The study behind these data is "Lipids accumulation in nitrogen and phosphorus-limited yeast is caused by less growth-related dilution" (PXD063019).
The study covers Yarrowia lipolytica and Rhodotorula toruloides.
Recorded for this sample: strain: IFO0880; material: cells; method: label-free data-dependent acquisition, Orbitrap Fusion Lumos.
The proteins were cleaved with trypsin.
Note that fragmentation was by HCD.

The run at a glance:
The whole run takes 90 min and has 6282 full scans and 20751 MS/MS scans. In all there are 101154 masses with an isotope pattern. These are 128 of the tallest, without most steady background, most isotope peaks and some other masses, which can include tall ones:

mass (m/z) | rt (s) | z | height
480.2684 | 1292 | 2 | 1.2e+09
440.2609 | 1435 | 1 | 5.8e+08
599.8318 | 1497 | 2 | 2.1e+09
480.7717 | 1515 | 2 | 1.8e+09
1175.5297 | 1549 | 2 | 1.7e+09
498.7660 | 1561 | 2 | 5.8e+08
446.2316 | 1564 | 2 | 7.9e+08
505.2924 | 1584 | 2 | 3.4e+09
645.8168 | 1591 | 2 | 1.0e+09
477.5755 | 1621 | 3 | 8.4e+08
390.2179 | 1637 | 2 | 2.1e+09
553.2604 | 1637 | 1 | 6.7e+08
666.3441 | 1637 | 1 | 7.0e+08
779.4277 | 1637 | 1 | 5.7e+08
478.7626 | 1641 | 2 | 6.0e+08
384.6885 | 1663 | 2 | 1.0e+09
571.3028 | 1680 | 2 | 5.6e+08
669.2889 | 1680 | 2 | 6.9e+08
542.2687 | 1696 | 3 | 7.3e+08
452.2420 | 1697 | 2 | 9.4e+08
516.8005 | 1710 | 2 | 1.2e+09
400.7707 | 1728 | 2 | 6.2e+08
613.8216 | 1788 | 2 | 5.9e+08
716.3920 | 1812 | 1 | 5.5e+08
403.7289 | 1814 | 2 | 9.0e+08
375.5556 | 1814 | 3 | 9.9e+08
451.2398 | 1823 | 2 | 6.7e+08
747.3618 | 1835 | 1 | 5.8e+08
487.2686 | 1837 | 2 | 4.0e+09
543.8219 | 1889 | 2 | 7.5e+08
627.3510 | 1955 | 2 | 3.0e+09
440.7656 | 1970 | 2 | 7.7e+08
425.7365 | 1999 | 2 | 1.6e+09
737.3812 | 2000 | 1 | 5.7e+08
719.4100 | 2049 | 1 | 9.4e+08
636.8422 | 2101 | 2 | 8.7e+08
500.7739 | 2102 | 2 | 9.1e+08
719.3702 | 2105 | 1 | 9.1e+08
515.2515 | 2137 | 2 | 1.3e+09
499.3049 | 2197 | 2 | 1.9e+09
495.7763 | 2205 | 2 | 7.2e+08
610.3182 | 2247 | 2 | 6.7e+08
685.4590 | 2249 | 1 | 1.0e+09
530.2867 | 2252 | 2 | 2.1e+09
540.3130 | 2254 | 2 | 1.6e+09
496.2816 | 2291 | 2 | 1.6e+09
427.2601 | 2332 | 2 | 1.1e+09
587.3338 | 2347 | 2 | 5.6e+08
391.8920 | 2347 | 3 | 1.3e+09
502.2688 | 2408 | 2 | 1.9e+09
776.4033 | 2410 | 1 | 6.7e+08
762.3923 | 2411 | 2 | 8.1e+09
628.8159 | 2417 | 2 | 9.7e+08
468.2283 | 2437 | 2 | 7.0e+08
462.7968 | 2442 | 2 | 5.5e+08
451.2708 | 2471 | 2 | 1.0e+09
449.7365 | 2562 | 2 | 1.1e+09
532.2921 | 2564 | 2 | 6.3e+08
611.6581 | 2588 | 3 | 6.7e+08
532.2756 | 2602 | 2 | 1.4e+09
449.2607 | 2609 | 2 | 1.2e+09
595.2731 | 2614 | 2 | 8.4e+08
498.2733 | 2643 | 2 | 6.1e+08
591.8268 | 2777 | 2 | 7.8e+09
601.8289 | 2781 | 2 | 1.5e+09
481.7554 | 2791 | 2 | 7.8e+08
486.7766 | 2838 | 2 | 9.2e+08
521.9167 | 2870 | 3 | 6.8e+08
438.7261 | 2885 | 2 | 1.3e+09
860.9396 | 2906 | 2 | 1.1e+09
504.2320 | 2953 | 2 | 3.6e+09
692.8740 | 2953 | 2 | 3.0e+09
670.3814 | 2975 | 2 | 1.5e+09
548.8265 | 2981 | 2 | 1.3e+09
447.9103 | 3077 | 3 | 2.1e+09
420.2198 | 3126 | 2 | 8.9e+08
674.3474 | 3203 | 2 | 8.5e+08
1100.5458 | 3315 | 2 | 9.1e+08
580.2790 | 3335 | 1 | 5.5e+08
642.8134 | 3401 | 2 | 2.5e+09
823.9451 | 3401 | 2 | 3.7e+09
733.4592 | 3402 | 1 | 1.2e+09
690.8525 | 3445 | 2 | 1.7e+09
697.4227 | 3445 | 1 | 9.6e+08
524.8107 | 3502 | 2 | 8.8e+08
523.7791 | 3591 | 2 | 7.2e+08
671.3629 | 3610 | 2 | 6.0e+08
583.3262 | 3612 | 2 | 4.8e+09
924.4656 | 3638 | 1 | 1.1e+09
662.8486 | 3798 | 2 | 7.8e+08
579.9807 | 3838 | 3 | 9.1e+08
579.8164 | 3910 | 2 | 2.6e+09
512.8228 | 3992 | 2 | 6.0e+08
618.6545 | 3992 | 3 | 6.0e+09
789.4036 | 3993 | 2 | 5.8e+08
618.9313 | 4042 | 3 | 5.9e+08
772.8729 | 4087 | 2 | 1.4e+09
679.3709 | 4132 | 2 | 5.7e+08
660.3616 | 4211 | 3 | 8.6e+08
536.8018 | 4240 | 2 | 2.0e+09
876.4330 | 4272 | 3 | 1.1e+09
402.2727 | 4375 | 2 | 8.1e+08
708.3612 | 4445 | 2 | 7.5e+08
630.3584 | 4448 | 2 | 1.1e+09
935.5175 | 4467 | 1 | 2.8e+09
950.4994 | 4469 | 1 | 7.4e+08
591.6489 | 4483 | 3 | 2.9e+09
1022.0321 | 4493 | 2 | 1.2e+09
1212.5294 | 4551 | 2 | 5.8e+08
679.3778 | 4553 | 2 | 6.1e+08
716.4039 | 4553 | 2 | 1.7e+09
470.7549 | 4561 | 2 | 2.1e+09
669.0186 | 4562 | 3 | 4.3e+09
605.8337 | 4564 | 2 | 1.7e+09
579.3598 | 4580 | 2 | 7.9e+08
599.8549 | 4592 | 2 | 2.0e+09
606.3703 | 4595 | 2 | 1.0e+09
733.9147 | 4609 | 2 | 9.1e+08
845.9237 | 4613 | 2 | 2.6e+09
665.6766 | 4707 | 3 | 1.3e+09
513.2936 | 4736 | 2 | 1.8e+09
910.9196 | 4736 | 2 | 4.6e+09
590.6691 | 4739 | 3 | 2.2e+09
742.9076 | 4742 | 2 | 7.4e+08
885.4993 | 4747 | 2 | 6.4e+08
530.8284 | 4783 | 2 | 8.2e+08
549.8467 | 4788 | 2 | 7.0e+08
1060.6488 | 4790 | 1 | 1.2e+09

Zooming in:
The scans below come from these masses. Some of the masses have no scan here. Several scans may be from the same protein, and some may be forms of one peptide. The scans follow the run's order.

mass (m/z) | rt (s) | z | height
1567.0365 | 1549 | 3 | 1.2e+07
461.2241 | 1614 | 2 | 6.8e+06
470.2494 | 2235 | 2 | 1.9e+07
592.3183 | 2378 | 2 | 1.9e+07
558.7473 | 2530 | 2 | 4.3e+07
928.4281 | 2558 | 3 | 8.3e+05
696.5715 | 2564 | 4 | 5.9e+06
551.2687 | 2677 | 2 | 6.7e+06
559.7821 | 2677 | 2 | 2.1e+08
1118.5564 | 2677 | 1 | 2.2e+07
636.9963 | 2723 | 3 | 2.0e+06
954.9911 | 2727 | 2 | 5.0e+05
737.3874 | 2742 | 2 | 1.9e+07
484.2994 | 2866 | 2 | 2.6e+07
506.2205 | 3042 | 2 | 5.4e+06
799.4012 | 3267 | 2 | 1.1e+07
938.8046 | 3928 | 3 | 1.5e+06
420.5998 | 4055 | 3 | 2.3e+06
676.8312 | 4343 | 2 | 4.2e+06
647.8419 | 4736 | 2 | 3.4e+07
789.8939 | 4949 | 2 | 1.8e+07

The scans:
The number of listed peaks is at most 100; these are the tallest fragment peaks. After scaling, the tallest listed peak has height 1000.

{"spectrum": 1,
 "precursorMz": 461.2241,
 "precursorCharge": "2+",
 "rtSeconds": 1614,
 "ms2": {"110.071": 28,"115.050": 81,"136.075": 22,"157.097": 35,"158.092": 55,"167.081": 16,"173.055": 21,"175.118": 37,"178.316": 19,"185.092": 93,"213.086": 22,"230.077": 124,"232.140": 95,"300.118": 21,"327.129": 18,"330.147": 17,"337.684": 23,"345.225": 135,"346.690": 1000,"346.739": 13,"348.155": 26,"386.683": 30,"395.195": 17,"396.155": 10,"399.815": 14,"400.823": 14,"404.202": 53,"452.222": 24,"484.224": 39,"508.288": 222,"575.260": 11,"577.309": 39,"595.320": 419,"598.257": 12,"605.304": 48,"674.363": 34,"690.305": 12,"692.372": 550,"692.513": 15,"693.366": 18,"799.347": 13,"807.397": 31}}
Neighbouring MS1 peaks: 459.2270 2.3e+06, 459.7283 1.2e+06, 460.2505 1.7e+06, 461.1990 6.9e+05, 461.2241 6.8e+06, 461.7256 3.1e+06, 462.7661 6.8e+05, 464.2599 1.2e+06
Peptide: GGDPSYLGR 99%
Source protein: Translation machinery-associated protein 16 (FGENESH: predicted gene_2.574, A0A0K3C767)
Matched peaks: 175.118 [y1], 232.140 [y2], 345.225 [y3], 508.288 [y4], 595.320 [y5], 692.372 [y6], 346.690 [y6 2+], 807.397 [y7], 404.202 [y7 2+], 115.050 [b2], 230.077 [b3], 327.129 [b4], 690.305 [b7], 158.092 [y1-NH3], 577.309 [y5-H2O], 674.363 [y6-H2O], 337.684 [y6-H2O 2+], 395.195 [y7-H2O 2+], 396.155 [b5-H2O], 452.222 [precursor-H2O 2+], 157.097 [int PS-CO], 167.081 [int PS-H2O], 173.055 [int GD], 185.092 [int PS], 213.086 [int DP], 300.118 [int DPS], 330.147 [int PSY-H2O], 348.155 [int PSY], 136.075 [Y immonium]

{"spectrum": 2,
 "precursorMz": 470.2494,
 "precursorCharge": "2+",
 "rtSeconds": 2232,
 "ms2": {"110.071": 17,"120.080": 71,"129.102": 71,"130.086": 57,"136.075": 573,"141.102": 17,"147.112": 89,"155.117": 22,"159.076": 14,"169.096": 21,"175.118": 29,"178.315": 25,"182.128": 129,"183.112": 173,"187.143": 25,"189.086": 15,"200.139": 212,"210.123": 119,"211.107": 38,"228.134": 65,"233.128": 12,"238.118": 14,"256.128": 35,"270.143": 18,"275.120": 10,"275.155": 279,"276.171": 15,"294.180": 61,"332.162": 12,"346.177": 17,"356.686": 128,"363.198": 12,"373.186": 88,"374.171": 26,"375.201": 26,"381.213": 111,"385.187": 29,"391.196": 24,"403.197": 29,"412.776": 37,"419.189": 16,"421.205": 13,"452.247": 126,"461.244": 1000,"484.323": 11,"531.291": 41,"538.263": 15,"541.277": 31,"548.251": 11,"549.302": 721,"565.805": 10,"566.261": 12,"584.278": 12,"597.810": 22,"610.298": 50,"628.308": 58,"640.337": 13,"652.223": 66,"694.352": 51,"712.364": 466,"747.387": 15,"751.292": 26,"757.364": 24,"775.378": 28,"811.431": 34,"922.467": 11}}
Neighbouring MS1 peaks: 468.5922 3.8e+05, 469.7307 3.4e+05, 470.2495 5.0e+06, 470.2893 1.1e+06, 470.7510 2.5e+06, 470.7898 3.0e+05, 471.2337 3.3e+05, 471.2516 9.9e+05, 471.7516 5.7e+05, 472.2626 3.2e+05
Peptide: QVYPASFK 99%
Source protein: Glycoside hydrolase superfamily (AAT19DRAFT_9135, A0A2T0AJ65)
Matched peaks: 147.112 [y1], 294.180 [y2], 381.213 [y3], 452.247 [y4], 549.302 [y5], 275.155 [y5 2+], 712.364 [y6], 356.686 [y6 2+], 811.431 [y7], 228.134 [b2], 391.196 [b3], 129.102 [y1-H2O], 130.086 [y1-NH3], 276.171 [y2-H2O], 531.291 [y5-H2O], 694.352 [y6-H2O], 210.123 [b2-H2O], 211.107 [b2-NH3], 373.186 [b3-H2O], 374.171 [b3-NH3], 541.277 [b5-H2O], 628.308 [b6-H2O], 775.378 [b7-H2O], 200.139 [a2], 363.198 [a3], 461.244 [precursor-H2O 2+], 141.102 [int PA-CO], 159.076 [int AS], 169.096 [int PA], 238.118 [int PAS-H2O], 256.128 [int PAS], 332.162 [int YPA], 403.197 [int PASF], 419.189 [int YPAS], 120.080 [F immonium], 136.075 [Y immonium]

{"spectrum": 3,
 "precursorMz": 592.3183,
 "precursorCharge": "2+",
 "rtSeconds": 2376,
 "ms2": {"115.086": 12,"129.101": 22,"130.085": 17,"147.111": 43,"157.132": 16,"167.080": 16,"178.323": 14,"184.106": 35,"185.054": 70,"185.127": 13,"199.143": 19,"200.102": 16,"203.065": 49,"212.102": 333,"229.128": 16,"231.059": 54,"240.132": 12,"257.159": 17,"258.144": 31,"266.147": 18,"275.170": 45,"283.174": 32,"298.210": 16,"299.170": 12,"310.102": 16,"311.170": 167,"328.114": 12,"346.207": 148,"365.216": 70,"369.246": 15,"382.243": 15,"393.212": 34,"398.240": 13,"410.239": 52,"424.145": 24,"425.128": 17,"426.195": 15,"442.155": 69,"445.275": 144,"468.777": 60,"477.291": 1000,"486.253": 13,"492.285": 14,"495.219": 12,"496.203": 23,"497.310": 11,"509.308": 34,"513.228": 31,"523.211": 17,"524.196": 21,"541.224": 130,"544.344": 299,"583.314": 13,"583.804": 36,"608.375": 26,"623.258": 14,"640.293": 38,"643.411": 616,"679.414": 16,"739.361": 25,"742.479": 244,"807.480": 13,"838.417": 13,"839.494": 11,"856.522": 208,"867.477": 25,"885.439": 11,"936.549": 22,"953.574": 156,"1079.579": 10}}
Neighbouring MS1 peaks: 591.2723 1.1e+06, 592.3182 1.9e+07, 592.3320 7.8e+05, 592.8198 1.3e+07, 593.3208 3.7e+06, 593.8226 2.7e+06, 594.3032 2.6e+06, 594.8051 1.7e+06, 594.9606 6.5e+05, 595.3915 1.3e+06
Peptide: DDPNVVVVAQK 99%
Source protein: Translation machinery-associated protein 16 (FGENESH: predicted gene_2.574, A0A0K3C767)
Matched peaks: 147.111 [y1], 275.170 [y2], 346.207 [y3], 445.275 [y4], 544.344 [y5], 643.411 [y6], 742.479 [y7], 856.522 [y8], 953.574 [y9], 477.291 [y9 2+], 231.059 [b2], 328.114 [b3], 442.155 [b4], 541.224 [b5], 640.293 [b6], 739.361 [b7], 129.101 [y1-H2O], 130.085 [y1-NH3], 257.159 [y2-H2O], 258.144 [y2-NH3], 839.494 [y8-NH3], 936.549 [y9-NH3], 468.777 [y9-NH3 2+], 310.102 [b3-H2O], 424.145 [b4-H2O], 425.128 [b4-NH3], 523.211 [b5-H2O], 524.196 [b5-NH3], 203.065 [a2], 513.228 [a5], 583.314 [precursor-H2O 2+], 583.804 [precursor-NH3 2+], 184.106 [int PN-CO], 199.143 [int VV], 200.102 [int AQ], 212.102 [int PN], 298.210 [int VVV], 299.170 [int VAQ], 311.170 [int PNV], 369.246 [int VVVA], 398.240 [int VVAQ], 410.239 [int PNVV], 426.195 [int DPNV], 509.308 [int PNVVV], 608.375 [int PNVVVV]

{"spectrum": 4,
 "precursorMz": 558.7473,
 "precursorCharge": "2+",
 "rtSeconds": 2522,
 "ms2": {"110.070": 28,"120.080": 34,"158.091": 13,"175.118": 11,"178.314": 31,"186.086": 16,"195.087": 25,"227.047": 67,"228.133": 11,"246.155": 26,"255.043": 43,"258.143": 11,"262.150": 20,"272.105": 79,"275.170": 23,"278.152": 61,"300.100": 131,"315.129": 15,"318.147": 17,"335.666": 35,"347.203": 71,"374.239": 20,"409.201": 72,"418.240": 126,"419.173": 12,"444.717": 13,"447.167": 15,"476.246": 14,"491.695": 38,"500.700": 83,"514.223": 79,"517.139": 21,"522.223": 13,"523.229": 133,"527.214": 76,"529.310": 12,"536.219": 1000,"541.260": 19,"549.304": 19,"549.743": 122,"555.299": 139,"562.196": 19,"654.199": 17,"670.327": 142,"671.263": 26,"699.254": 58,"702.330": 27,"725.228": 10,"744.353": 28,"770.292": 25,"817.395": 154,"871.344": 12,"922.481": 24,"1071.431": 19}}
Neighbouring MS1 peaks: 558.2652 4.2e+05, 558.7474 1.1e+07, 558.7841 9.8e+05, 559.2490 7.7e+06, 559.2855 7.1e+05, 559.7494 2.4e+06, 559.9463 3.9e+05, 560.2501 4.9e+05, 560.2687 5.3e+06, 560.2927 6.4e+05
Peptide: C[Nethylmaleimide]AFDHATRA 99%
Source protein: Complex III subunit 7 (AAT19DRAFT_15681, A0A2T0A7X4)
Matched peaks: 246.155 [y2], 347.203 [y3], 418.240 [y4], 555.299 [y5], 278.152 [y5 2+], 670.327 [y6], 335.666 [y6 2+], 817.395 [y7], 409.201 [y7 2+], 444.717 [y8 2+], 300.100 [b2], 447.167 [b3], 562.196 [b4], 699.254 [b5], 770.292 [b6], 871.344 [b7], 514.223 [b8 2+], 272.105 [a2], 419.173 [a3], 671.263 [a5], 549.743 [precursor-H2O 2+], 110.070 [H immonium], 120.080 [F immonium]

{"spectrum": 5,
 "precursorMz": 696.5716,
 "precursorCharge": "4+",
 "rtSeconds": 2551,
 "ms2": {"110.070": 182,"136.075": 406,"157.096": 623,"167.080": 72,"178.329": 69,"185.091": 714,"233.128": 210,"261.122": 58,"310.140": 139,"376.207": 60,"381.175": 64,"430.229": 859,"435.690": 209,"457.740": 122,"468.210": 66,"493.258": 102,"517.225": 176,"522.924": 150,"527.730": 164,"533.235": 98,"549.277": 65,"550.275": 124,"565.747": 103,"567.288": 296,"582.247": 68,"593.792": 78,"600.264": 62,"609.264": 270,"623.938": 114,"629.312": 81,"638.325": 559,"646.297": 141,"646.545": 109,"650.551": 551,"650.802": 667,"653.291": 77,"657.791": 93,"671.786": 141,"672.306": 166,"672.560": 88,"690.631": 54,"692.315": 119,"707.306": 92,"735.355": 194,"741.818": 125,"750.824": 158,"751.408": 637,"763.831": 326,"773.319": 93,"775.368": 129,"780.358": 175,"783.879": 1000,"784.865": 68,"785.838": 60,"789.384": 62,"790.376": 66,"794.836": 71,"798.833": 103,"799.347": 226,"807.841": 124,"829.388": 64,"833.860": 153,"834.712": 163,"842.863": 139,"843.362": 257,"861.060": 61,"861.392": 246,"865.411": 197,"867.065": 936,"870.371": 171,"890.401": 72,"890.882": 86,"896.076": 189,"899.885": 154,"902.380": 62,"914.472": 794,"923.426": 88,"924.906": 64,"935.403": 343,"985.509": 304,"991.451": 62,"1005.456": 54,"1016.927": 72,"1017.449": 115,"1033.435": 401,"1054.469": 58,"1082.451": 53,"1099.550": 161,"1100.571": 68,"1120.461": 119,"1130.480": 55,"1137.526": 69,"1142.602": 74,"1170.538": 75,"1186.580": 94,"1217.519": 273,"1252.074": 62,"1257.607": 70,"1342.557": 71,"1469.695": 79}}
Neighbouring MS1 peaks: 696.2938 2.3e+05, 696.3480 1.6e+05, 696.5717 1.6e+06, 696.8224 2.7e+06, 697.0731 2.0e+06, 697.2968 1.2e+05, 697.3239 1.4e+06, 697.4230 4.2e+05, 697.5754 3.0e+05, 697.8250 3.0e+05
Peptide: PSPYGATQHDYPPDASNAYLAHPGEK 99%
Source protein: glucan 1,3-beta-glucosidase (FGENESH: predicted gene_6.116, A0A0K3CEI8)
Matched peaks: 430.229 [y4], 567.288 [y5], 638.325 [y6], 751.408 [y7], 376.207 [y7 2+], 914.472 [y8], 457.740 [y8 2+], 985.509 [y9], 493.258 [y9 2+], 1099.550 [y10], 550.275 [y10 2+], 1186.580 [y11], 593.792 [y11 2+], 629.312 [y12 2+], 1469.695 [y14], 735.355 [y14 2+], 783.879 [y15 2+], 522.924 [y15 3+], 865.411 [y16 2+], 991.451 [y18 2+], 780.358 [y22 3+], 834.712 [y23 3+], 867.065 [y24 3+], 650.551 [y24 4+], 896.076 [y25 3+], 672.306 [y25 4+], 185.091 [b2], 527.730 [b10 2+], 1217.519 [b11], 609.264 [b11 2+], 657.791 [b12 2+], 763.831 [b14 2+], 799.347 [b15 2+], 842.863 [b16 2+], 899.885 [b17 2+], 935.403 [b18 2+], 1016.927 [b19 2+], 549.277 [y5-H2O], 775.368 [y15-NH3 2+], 167.080 [b2-H2O], 833.860 [b16-H2O 2+], 890.882 [b17-H2O 2+], 157.096 [a2], 692.315 [precursor-NH3 4+], 233.128 [int PY-CO], 261.122 [int PY], 310.140 [int PPD], 381.175 [int PPDA], 468.210 [int PPDAS], 582.247 [int PPDASN], 110.070 [H immonium], 136.075 [Y immonium], 650.802 [y24 4+ 13C], 672.560 [y25 4+ 13C], 843.362 [b16 2+ 13C]

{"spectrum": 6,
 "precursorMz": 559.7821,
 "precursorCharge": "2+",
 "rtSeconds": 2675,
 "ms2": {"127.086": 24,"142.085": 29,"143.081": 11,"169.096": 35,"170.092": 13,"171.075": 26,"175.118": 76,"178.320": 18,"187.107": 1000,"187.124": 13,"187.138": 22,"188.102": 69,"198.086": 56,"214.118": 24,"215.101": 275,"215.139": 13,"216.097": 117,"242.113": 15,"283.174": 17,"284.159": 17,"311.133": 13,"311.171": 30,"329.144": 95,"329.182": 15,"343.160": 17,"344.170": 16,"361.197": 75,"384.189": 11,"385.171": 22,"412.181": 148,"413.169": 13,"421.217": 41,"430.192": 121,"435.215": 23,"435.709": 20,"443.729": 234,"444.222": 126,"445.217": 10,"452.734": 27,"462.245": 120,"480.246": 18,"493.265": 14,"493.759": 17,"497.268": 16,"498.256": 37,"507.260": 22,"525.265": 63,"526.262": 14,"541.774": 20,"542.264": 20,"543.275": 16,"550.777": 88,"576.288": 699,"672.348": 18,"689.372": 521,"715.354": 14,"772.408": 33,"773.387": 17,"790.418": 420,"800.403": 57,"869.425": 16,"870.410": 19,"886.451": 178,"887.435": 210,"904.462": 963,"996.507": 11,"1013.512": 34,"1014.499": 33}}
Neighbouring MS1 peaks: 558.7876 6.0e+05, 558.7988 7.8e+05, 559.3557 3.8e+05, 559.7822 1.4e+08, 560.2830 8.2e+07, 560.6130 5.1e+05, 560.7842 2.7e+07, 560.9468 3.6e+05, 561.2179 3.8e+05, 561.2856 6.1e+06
Peptide: DVNTINTWR 99%
Source protein: Glycoside hydrolase superfamily (AAT19DRAFT_9135, A0A2T0AJ65)
Matched peaks: 175.118 [y1], 361.197 [y2], 462.245 [y3], 576.288 [y4], 689.372 [y5], 790.418 [y6], 904.462 [y7], 452.734 [y7 2+], 215.101 [b2], 329.144 [b3], 430.192 [b4], 543.275 [b5], 344.170 [y2-NH3], 445.217 [y3-NH3], 672.348 [y5-NH3], 772.408 [y6-H2O], 773.387 [y6-NH3], 886.451 [y7-H2O], 887.435 [y7-NH3], 443.729 [y7-H2O 2+], 444.222 [y7-NH3 2+], 493.265 [y8-H2O 2+], 493.759 [y8-NH3 2+], 311.133 [b3-H2O], 412.181 [b4-H2O], 413.169 [b4-NH3], 525.265 [b5-H2O], 187.107 [a2], 550.777 [precursor-H2O 2+], 188.102 [int NT-CO], 198.086 [int NT-H2O], 214.118 [int VN], 215.139 [int TI], 216.097 [int NT], 311.171 [int NTI-H2O], 329.182 [int NTI]

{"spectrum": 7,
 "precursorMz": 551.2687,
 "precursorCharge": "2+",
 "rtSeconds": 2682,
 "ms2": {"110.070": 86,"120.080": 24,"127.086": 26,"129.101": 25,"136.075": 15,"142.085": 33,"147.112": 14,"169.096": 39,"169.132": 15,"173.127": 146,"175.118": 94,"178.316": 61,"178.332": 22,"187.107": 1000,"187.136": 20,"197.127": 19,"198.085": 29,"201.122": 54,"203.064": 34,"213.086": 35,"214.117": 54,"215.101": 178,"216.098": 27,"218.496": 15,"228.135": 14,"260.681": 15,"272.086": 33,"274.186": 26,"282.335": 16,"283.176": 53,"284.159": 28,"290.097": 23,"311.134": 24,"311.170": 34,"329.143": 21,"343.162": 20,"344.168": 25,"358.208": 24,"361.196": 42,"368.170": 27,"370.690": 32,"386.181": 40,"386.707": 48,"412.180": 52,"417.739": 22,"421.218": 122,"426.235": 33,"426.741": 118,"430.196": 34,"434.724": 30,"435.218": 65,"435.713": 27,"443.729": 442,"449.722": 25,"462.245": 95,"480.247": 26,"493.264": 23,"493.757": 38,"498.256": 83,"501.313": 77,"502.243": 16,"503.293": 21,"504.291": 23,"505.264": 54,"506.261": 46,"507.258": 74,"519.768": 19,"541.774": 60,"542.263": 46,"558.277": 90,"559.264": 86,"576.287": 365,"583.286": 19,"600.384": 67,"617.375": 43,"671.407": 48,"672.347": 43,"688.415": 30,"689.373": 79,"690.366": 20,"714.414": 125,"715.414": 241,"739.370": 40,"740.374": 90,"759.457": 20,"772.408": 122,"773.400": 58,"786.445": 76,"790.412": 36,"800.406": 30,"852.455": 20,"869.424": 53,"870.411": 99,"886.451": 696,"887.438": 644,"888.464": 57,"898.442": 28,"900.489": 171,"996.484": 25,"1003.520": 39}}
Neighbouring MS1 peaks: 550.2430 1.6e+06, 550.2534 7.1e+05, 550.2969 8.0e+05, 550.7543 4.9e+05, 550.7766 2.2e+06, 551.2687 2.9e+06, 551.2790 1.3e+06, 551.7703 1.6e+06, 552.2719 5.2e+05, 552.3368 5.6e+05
Peptide: no reliable match

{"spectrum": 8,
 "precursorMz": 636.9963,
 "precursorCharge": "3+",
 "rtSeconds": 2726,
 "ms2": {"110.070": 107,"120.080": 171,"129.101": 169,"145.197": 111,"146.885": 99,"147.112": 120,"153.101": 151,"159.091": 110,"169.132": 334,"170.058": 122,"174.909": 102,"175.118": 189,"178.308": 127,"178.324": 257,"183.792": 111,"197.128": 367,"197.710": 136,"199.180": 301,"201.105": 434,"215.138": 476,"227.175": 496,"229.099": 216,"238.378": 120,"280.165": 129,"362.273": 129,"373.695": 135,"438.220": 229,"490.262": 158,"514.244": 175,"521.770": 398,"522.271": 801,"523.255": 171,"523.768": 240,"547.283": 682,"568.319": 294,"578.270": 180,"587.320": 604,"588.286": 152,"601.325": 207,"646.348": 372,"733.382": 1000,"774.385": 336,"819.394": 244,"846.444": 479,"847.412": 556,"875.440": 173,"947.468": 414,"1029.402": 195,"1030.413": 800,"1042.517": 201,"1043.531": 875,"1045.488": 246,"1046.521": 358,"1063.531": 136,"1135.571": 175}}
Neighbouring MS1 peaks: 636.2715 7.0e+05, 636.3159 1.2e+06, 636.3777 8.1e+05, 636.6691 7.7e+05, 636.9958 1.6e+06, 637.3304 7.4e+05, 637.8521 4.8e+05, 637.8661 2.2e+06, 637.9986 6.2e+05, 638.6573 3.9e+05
Peptide: HQQPSPVTSTISVGEVSR 99%
Source protein: BY PROTMAP: gi|342319617|gb|EGU11564.1| putative Cyclin binding protein [Rhodotorula glutinis ATCC 204091] (FGENESH: predicted gene_6.109, A0A0K3CJJ1)
Matched peaks: 175.118 [y1], 490.262 [y4], 547.283 [y5], 646.348 [y6], 733.382 [y7], 578.270 [b5], 774.385 [b7], 875.440 [b8], 438.220 [b8 2+], 1063.531 [b10], 1045.488 [b10-H2O], 523.255 [b10-H2O 2+], 110.070 [H immonium]

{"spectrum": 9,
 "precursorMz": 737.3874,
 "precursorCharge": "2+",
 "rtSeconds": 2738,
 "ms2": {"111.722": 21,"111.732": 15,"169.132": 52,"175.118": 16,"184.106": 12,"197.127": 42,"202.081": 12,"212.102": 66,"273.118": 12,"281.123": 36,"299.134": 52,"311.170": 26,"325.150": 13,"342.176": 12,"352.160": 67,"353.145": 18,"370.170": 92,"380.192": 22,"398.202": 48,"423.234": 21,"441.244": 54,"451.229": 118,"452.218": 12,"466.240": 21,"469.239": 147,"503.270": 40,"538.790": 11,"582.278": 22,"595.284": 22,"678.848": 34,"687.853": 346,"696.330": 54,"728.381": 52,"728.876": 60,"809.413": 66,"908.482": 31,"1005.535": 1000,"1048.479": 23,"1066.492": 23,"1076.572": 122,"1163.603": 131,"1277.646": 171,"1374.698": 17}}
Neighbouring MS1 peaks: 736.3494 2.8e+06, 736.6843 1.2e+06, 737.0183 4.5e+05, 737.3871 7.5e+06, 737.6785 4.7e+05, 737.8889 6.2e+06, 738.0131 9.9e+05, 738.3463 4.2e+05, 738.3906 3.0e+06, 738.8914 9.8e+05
Peptide: VPNSAPVLTEQYR 99%
Source protein: DHHC palmitoyltransferase-domain containing protein (AAT19DRAFT_11504, A0A2S9ZWZ6)
Matched peaks: 175.118 [y1], 466.240 [y3], 595.284 [y4], 696.330 [y5], 809.413 [y6], 908.482 [y7], 1005.535 [y8], 503.270 [y8 2+], 1076.572 [y9], 538.790 [y9 2+], 1163.603 [y10], 1277.646 [y11], 1374.698 [y12], 687.853 [y12 2+], 197.127 [b2], 311.170 [b3], 398.202 [b4], 469.239 [b5], 678.848 [y12-H2O 2+], 380.192 [b4-H2O], 451.229 [b5-H2O], 452.218 [b5-NH3], 169.132 [a2], 441.244 [a5], 728.381 [precursor-H2O 2+], 728.876 [precursor-NH3 2+], 184.106 [int PN-CO], 202.081 [int NS], 212.102 [int PN], 273.118 [int NSA], 281.123 [int PNS-H2O], 299.134 [int PNS], 370.170 [int PNSA]

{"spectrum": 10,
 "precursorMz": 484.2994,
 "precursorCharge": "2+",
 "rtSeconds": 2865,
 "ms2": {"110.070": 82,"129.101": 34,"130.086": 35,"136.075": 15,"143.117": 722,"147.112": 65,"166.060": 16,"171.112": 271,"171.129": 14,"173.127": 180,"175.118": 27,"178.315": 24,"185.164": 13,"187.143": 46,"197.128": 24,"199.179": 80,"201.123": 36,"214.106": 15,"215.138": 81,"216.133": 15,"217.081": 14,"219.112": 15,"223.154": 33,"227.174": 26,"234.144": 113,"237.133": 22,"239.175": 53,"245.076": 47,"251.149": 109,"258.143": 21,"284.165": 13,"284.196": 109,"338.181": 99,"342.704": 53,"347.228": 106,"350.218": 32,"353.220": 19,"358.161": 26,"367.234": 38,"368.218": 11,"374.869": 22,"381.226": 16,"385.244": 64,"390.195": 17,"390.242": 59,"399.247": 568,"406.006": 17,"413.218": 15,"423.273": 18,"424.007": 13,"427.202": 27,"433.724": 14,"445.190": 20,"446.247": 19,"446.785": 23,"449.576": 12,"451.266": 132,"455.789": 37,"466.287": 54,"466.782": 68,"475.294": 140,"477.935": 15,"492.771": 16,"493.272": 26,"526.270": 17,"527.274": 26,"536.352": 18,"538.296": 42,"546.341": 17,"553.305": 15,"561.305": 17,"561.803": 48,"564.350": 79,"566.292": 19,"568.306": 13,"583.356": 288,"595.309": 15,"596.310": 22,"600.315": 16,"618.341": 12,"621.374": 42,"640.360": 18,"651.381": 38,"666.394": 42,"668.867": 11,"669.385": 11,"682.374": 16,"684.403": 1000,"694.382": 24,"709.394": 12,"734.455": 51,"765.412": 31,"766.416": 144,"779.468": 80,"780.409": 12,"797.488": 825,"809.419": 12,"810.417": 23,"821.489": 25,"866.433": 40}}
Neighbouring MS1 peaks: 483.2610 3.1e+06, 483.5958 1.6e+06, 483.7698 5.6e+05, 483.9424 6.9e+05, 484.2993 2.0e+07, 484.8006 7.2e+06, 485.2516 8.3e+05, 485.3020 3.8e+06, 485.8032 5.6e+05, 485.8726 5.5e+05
Peptide: GLLTVHLSK 99%
Source protein: BY PROTMAP: gi|342319617|gb|EGU11564.1| putative Cyclin binding protein [Rhodotorula glutinis ATCC 204091] (FGENESH: predicted gene_6.109, A0A0K3CJJ1)
Matched peaks: 147.112 [y1], 234.144 [y2], 347.228 [y3], 583.356 [y5], 684.403 [y6], 342.704 [y6 2+], 797.488 [y7], 399.247 [y7 2+], 455.789 [y8 2+], 171.112 [b2], 284.196 [b3], 385.244 [b4], 621.374 [b6], 734.455 [b7], 821.489 [b8], 129.101 [y1-H2O], 130.086 [y1-NH3], 216.133 [y2-H2O], 666.394 [y6-H2O], 390.242 [y7-H2O 2+], 446.785 [y8-H2O 2+], 367.234 [b4-H2O], 143.117 [a2], 475.294 [precursor-H2O 2+], 173.127 [int TV-CO], 187.143 [int LT-CO], 197.128 [int LT-H2O], 199.179 [int LL-CO], 201.123 [int TV], 215.138 [int LT], 223.154 [int HL-CO], 227.174 [int LL], 237.133 [int VH], 251.149 [int HL], 338.181 [int TVH], 350.218 [int VHL], 451.266 [int LTVH], 110.070 [H immonium]

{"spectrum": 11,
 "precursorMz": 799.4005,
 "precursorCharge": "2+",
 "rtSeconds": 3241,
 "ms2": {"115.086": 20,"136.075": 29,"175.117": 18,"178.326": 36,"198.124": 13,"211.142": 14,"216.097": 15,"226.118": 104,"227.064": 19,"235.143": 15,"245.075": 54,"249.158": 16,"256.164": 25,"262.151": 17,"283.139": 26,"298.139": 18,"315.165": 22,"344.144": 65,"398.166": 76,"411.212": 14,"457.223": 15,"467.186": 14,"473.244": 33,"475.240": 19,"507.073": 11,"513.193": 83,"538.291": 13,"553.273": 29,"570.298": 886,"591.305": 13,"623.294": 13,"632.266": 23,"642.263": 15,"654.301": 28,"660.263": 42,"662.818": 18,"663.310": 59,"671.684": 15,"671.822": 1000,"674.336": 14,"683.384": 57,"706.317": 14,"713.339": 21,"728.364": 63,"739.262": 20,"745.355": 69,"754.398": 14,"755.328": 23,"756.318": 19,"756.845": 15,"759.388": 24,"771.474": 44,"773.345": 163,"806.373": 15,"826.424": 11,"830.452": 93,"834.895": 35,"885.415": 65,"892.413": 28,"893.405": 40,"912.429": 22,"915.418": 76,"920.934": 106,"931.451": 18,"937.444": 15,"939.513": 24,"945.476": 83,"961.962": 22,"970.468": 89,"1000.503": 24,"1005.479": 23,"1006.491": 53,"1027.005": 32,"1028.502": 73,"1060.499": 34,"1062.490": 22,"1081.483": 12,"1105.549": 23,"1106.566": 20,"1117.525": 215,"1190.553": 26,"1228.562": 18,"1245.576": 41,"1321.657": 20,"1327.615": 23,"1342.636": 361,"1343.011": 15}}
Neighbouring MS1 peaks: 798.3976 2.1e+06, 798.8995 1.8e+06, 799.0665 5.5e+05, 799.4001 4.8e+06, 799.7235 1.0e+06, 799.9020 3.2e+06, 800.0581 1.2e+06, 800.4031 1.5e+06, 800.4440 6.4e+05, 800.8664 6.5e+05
Peptide: AAIPQGDDFIPPNSR 99%
Source protein: BY PROTMAP: gi|342319617|gb|EGU11564.1| putative Cyclin binding protein [Rhodotorula glutinis ATCC 204091] (FGENESH: predicted gene_6.109, A0A0K3CJJ1)
Matched peaks: 175.117 [y1], 262.151 [y2], 473.244 [y4], 570.298 [y5], 683.384 [y6], 830.452 [y7], 945.476 [y8], 1060.499 [y9], 1117.525 [y10], 1245.576 [y11], 623.294 [y11 2+], 1342.636 [y12], 671.822 [y12 2+], 728.364 [y13 2+], 256.164 [b3], 538.291 [b6], 915.418 [b9], 1028.502 [b10], 553.273 [y5-NH3], 1228.562 [y11-NH3], 662.818 [y12-H2O 2+], 663.310 [y12-NH3 2+], 115.086 [a2], 1000.503 [a10], 198.124 [int PQ-CO], 211.142 [int IP], 226.118 [int PQ], 283.139 [int PQG], 398.166 [int PQGD], 513.193 [int PQGDD], 660.263 [int PQGDDF]

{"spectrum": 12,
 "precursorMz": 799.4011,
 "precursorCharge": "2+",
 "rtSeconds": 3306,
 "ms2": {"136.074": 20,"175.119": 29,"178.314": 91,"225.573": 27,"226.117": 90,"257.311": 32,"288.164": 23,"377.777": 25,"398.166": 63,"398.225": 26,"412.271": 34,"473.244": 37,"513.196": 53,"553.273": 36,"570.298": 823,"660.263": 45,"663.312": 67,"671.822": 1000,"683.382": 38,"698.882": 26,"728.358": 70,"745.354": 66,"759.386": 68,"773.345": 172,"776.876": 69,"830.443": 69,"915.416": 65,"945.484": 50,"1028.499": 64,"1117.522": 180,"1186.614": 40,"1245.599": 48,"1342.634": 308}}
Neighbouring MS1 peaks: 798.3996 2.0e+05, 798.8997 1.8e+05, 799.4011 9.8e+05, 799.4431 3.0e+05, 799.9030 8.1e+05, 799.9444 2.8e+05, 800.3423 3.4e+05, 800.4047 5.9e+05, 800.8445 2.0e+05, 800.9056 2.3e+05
The same precursor as scan 11. Recurring here: that scan's y6, y7, y8, y10, y11, y12, y12 2+ and y13 2+.
Peptide: AAIPQGDDFIPPNSR 99%
Source protein: BY PROTMAP: gi|342319617|gb|EGU11564.1| putative Cyclin binding protein [Rhodotorula glutinis ATCC 204091] (FGENESH: predicted gene_6.109, A0A0K3CJJ1)
Matched peaks: 175.119 [y1], 473.244 [y4], 570.298 [y5], 683.382 [y6], 830.443 [y7], 945.484 [y8], 1117.522 [y10], 1245.599 [y11], 1342.634 [y12], 671.822 [y12 2+], 728.358 [y13 2+], 915.416 [b9], 1028.499 [b10], 553.273 [y5-NH3], 663.312 [y12-NH3 2+], 226.117 [int PQ], 398.166 [int PQGD], 513.196 [int PQGDD], 660.263 [int PQGDDF]

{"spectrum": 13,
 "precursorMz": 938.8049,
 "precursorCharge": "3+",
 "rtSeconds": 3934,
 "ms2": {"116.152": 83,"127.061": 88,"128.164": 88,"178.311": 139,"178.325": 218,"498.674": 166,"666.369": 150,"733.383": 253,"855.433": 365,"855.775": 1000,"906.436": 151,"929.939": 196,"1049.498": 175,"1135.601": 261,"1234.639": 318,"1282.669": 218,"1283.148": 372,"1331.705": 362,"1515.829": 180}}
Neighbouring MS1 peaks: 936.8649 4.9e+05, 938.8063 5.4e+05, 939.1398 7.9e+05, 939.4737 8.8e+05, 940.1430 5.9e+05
Peptide: SYPPNSLFHQQPSPVTSTISVGEVSR 90%
Source protein: BY PROTMAP: gi|342319617|gb|EGU11564.1| putative Cyclin binding protein [Rhodotorula glutinis ATCC 204091] (FGENESH: predicted gene_6.109, A0A0K3CJJ1)
Matched peaks: 733.383 [y7], 1135.601 [y11], 1234.639 [y12], 1331.705 [y13], 666.369 [y13 2+], 1515.829 [y15], 1282.669 [y24 2+], 906.436 [b8]

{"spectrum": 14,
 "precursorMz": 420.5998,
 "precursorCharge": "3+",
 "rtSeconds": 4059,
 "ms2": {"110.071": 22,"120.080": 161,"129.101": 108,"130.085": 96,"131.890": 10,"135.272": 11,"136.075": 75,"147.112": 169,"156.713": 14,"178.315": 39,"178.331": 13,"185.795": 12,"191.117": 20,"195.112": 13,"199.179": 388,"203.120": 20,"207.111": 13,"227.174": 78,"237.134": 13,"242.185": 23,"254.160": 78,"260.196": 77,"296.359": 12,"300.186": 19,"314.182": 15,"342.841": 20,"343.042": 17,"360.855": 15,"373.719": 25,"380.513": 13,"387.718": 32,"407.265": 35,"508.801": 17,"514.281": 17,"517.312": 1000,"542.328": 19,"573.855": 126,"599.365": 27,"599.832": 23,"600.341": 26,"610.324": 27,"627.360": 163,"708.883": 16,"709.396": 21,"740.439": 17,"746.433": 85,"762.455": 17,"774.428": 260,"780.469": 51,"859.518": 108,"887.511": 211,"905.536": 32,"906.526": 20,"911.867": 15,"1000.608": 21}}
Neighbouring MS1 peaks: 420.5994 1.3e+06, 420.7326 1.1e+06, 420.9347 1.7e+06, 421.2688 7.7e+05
Peptide: ILPRPYLFLK 98%
Source protein: Transcriptional adapter 2 (Rt10032_c04g2124, A0A511KCL1)
Matched peaks: 147.112 [y1], 260.196 [y2], 407.265 [y3], 780.469 [y6], 517.312 [y8 2+], 573.855 [y9 2+], 227.174 [b2], 740.439 [b6], 1000.608 [b8], 129.101 [y1-H2O], 130.085 [y1-NH3], 242.185 [y2-H2O], 508.801 [y8-NH3 2+], 199.179 [a2], 254.160 [int PR], 627.360 [int PRPYL], 774.428 [int PRPYLF], 120.080 [F immonium], 136.075 [Y immonium]

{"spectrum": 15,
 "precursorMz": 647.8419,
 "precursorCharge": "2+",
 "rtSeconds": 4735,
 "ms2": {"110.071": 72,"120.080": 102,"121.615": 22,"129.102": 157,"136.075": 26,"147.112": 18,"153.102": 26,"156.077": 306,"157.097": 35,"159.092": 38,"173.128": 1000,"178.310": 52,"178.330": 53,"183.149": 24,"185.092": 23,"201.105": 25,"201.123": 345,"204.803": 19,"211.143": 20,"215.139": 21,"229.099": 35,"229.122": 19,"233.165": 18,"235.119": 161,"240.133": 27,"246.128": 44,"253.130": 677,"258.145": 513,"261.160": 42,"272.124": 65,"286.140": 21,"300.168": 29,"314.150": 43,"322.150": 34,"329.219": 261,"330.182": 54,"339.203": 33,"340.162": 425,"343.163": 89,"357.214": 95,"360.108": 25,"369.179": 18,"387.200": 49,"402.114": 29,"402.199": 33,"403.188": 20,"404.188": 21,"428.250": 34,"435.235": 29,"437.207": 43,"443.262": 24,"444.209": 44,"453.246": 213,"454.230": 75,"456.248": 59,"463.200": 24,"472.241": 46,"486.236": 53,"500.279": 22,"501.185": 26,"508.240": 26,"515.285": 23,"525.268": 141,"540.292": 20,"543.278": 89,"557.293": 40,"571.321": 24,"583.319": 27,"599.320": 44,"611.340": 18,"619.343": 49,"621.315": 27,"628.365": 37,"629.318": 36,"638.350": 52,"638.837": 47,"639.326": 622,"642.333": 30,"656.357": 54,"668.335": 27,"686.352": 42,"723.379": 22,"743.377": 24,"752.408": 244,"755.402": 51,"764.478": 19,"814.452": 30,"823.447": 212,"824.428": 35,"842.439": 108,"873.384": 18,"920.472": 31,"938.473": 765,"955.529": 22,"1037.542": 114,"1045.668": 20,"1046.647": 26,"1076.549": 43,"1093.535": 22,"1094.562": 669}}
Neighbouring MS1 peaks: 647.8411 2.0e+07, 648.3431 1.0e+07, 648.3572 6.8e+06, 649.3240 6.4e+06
Peptide: SLGVDAIWLSPH 99%
Source protein: Glycoside hydrolase superfamily (AAT19DRAFT_9135, A0A2T0AJ65)
Matched peaks: 156.077 [y1], 253.130 [y2], 340.162 [y3], 453.246 [y4], 639.326 [y5], 752.408 [y6], 823.447 [y7], 938.473 [y8], 1037.542 [y9], 1094.562 [y10], 201.123 [b2], 258.145 [b3], 357.214 [b4], 472.241 [b5], 543.278 [b6], 656.357 [b7], 842.439 [b8], 955.529 [b9], 235.119 [y2-H2O], 322.150 [y3-H2O], 435.235 [y4-H2O], 621.315 [y5-H2O], 1076.549 [y10-H2O], 240.133 [b3-H2O], 339.203 [b4-H2O], 454.230 [b5-H2O], 525.268 [b6-H2O], 638.350 [b7-H2O], 824.428 [b8-H2O], 173.128 [a2], 329.219 [a4], 515.285 [a6], 628.365 [a7], 638.837 [precursor-H2O 2+], 129.102 [int GV-CO], 157.097 [int GV], 185.092 [int SP], 272.124 [int GVD], 286.140 [int VDA], 343.163 [int GVDA], 387.200 [int WLS], 486.236 [int DAIW], 110.071 [H immonium], 159.092 [W immonium]

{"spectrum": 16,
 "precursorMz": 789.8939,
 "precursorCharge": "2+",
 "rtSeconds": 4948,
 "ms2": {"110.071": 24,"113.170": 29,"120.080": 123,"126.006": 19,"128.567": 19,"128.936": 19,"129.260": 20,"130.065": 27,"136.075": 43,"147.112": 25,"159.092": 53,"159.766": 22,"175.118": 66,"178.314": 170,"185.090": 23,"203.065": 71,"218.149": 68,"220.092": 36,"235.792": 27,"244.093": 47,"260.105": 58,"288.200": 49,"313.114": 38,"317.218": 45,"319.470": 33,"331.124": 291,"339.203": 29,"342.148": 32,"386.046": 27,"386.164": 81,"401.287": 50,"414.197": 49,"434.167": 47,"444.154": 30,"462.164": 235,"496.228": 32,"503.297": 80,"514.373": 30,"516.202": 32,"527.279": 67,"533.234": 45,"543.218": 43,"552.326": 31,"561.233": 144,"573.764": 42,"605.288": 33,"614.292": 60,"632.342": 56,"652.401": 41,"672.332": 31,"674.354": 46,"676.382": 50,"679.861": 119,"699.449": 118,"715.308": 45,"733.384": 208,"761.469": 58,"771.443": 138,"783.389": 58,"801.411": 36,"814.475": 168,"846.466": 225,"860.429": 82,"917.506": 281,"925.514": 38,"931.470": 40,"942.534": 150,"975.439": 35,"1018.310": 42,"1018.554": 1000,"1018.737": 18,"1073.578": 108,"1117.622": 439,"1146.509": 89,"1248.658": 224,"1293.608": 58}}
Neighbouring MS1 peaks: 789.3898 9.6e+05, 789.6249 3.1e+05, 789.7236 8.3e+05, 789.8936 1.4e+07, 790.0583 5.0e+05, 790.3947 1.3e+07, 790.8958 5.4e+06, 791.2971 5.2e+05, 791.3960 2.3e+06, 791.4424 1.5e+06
Peptide: SDQMVTAITEWVAK 99%
Source protein: glucan 1,3-beta-glucosidase (FGENESH: predicted gene_6.116, A0A0K3CEI8)
Matched peaks: 147.112 [y1], 218.149 [y2], 317.218 [y3], 503.297 [y4], 632.342 [y5], 733.384 [y6], 846.466 [y7], 917.506 [y8], 1018.554 [y9], 1117.622 [y10], 1248.658 [y11], 203.065 [b2], 331.124 [b3], 462.164 [b4], 561.233 [b5], 679.861 [y12-H2O 2+], 313.114 [b3-H2O], 444.154 [b4-H2O], 543.218 [b5-H2O], 715.308 [b7-H2O], 434.167 [a4], 533.234 [a5], 244.093 [int DQ], 260.105 [int QM], 159.092 [W immonium]

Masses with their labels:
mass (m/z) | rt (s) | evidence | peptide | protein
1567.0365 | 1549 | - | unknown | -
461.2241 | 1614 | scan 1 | GGDPSYLGR | Translation machinery-associated protein 16 (A0A0K3C767)
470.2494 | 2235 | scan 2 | QVYPASFK | Glycoside hydrolase superfamily (A0A2T0AJ65)
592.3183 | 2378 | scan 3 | DDPNVVVVAQK | Translation machinery-associated protein 16 (A0A0K3C767)
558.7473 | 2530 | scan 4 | C[Nethylmaleimide]AFDHATRA | Complex III subunit 7 (A0A2T0A7X4)
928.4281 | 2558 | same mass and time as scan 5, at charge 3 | PSPYGATQHDYPPDASNAYLAHPGEK | glucan 1,3-beta-glucosidase (A0A0K3CEI8)
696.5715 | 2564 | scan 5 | PSPYGATQHDYPPDASNAYLAHPGEK | glucan 1,3-beta-glucosidase (A0A0K3CEI8)
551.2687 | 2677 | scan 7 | unknown | -
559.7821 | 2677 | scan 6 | DVNTINTWR | Glycoside hydrolase superfamily (A0A2T0AJ65)
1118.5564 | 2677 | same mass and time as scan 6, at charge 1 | DVNTINTWR | Glycoside hydrolase superfamily (A0A2T0AJ65)
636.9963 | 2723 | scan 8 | HQQPSPVTSTISVGEVSR | BY PROTMAP: gi|342319617|gb|EGU11564.1| putative Cyclin binding protein [Rhodotorula glutinis ATCC 204091] (A0A0K3CJJ1)
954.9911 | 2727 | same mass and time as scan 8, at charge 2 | HQQPSPVTSTISVGEVSR | BY PROTMAP: gi|342319617|gb|EGU11564.1| putative Cyclin binding protein [Rhodotorula glutinis ATCC 204091] (A0A0K3CJJ1)
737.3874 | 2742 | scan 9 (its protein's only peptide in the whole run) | VPNSAPVLTEQYR | DHHC palmitoyltransferase-domain containing protein (A0A2S9ZWZ6) (rests on one peptide)
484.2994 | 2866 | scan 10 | GLLTVHLSK | BY PROTMAP: gi|342319617|gb|EGU11564.1| putative Cyclin binding protein [Rhodotorula glutinis ATCC 204091] (A0A0K3CJJ1)
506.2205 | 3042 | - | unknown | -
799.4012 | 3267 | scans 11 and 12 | AAIPQGDDFIPPNSR | BY PROTMAP: gi|342319617|gb|EGU11564.1| putative Cyclin binding protein [Rhodotorula glutinis ATCC 204091] (A0A0K3CJJ1)
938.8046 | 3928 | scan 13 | SYPPNSLFHQQPSPVTSTISVGEVSR | BY PROTMAP: gi|342319617|gb|EGU11564.1| putative Cyclin binding protein [Rhodotorula glutinis ATCC 204091] (A0A0K3CJJ1)
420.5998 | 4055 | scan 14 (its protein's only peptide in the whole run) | ILPRPYLFLK | Transcriptional adapter 2 (A0A511KCL1) (rests on one peptide)
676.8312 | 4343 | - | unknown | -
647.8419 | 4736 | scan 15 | SLGVDAIWLSPH | Glycoside hydrolase superfamily (A0A2T0AJ65)
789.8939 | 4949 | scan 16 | SDQMVTAITEWVAK | glucan 1,3-beta-glucosidase (A0A0K3CEI8)

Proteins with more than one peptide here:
- Scans 1 and 3: 2 peptides of Translation machinery-associated protein 16 (FGENESH: predicted gene_2.574, A0A0K3C767). These scans cover residues 167-175 and 184-194 of its 216 residues.
- Scans 2, 6 and 15: 3 peptides of Glycoside hydrolase superfamily (AAT19DRAFT_9135, A0A2T0AJ65). These scans cover residues 23-30, 52-63 and 409-417 of its 589 residues.
- Scans 5 and 16: 2 peptides of glucan 1,3-beta-glucosidase (FGENESH: predicted gene_6.116, A0A0K3CEI8). These scans cover residues 2-27 and 309-322 of its 595 residues.
- Scans 8, 10, 11, 12 and 13: 4 peptides of BY PROTMAP: gi|342319617|gb|EGU11564.1| putative Cyclin binding protein [Rhodotorula glutinis ATCC 204091] (FGENESH: predicted gene_6.109, A0A0K3CJJ1). These scans cover residues 674-688, 753-761 and 852-877 of its 2193 residues.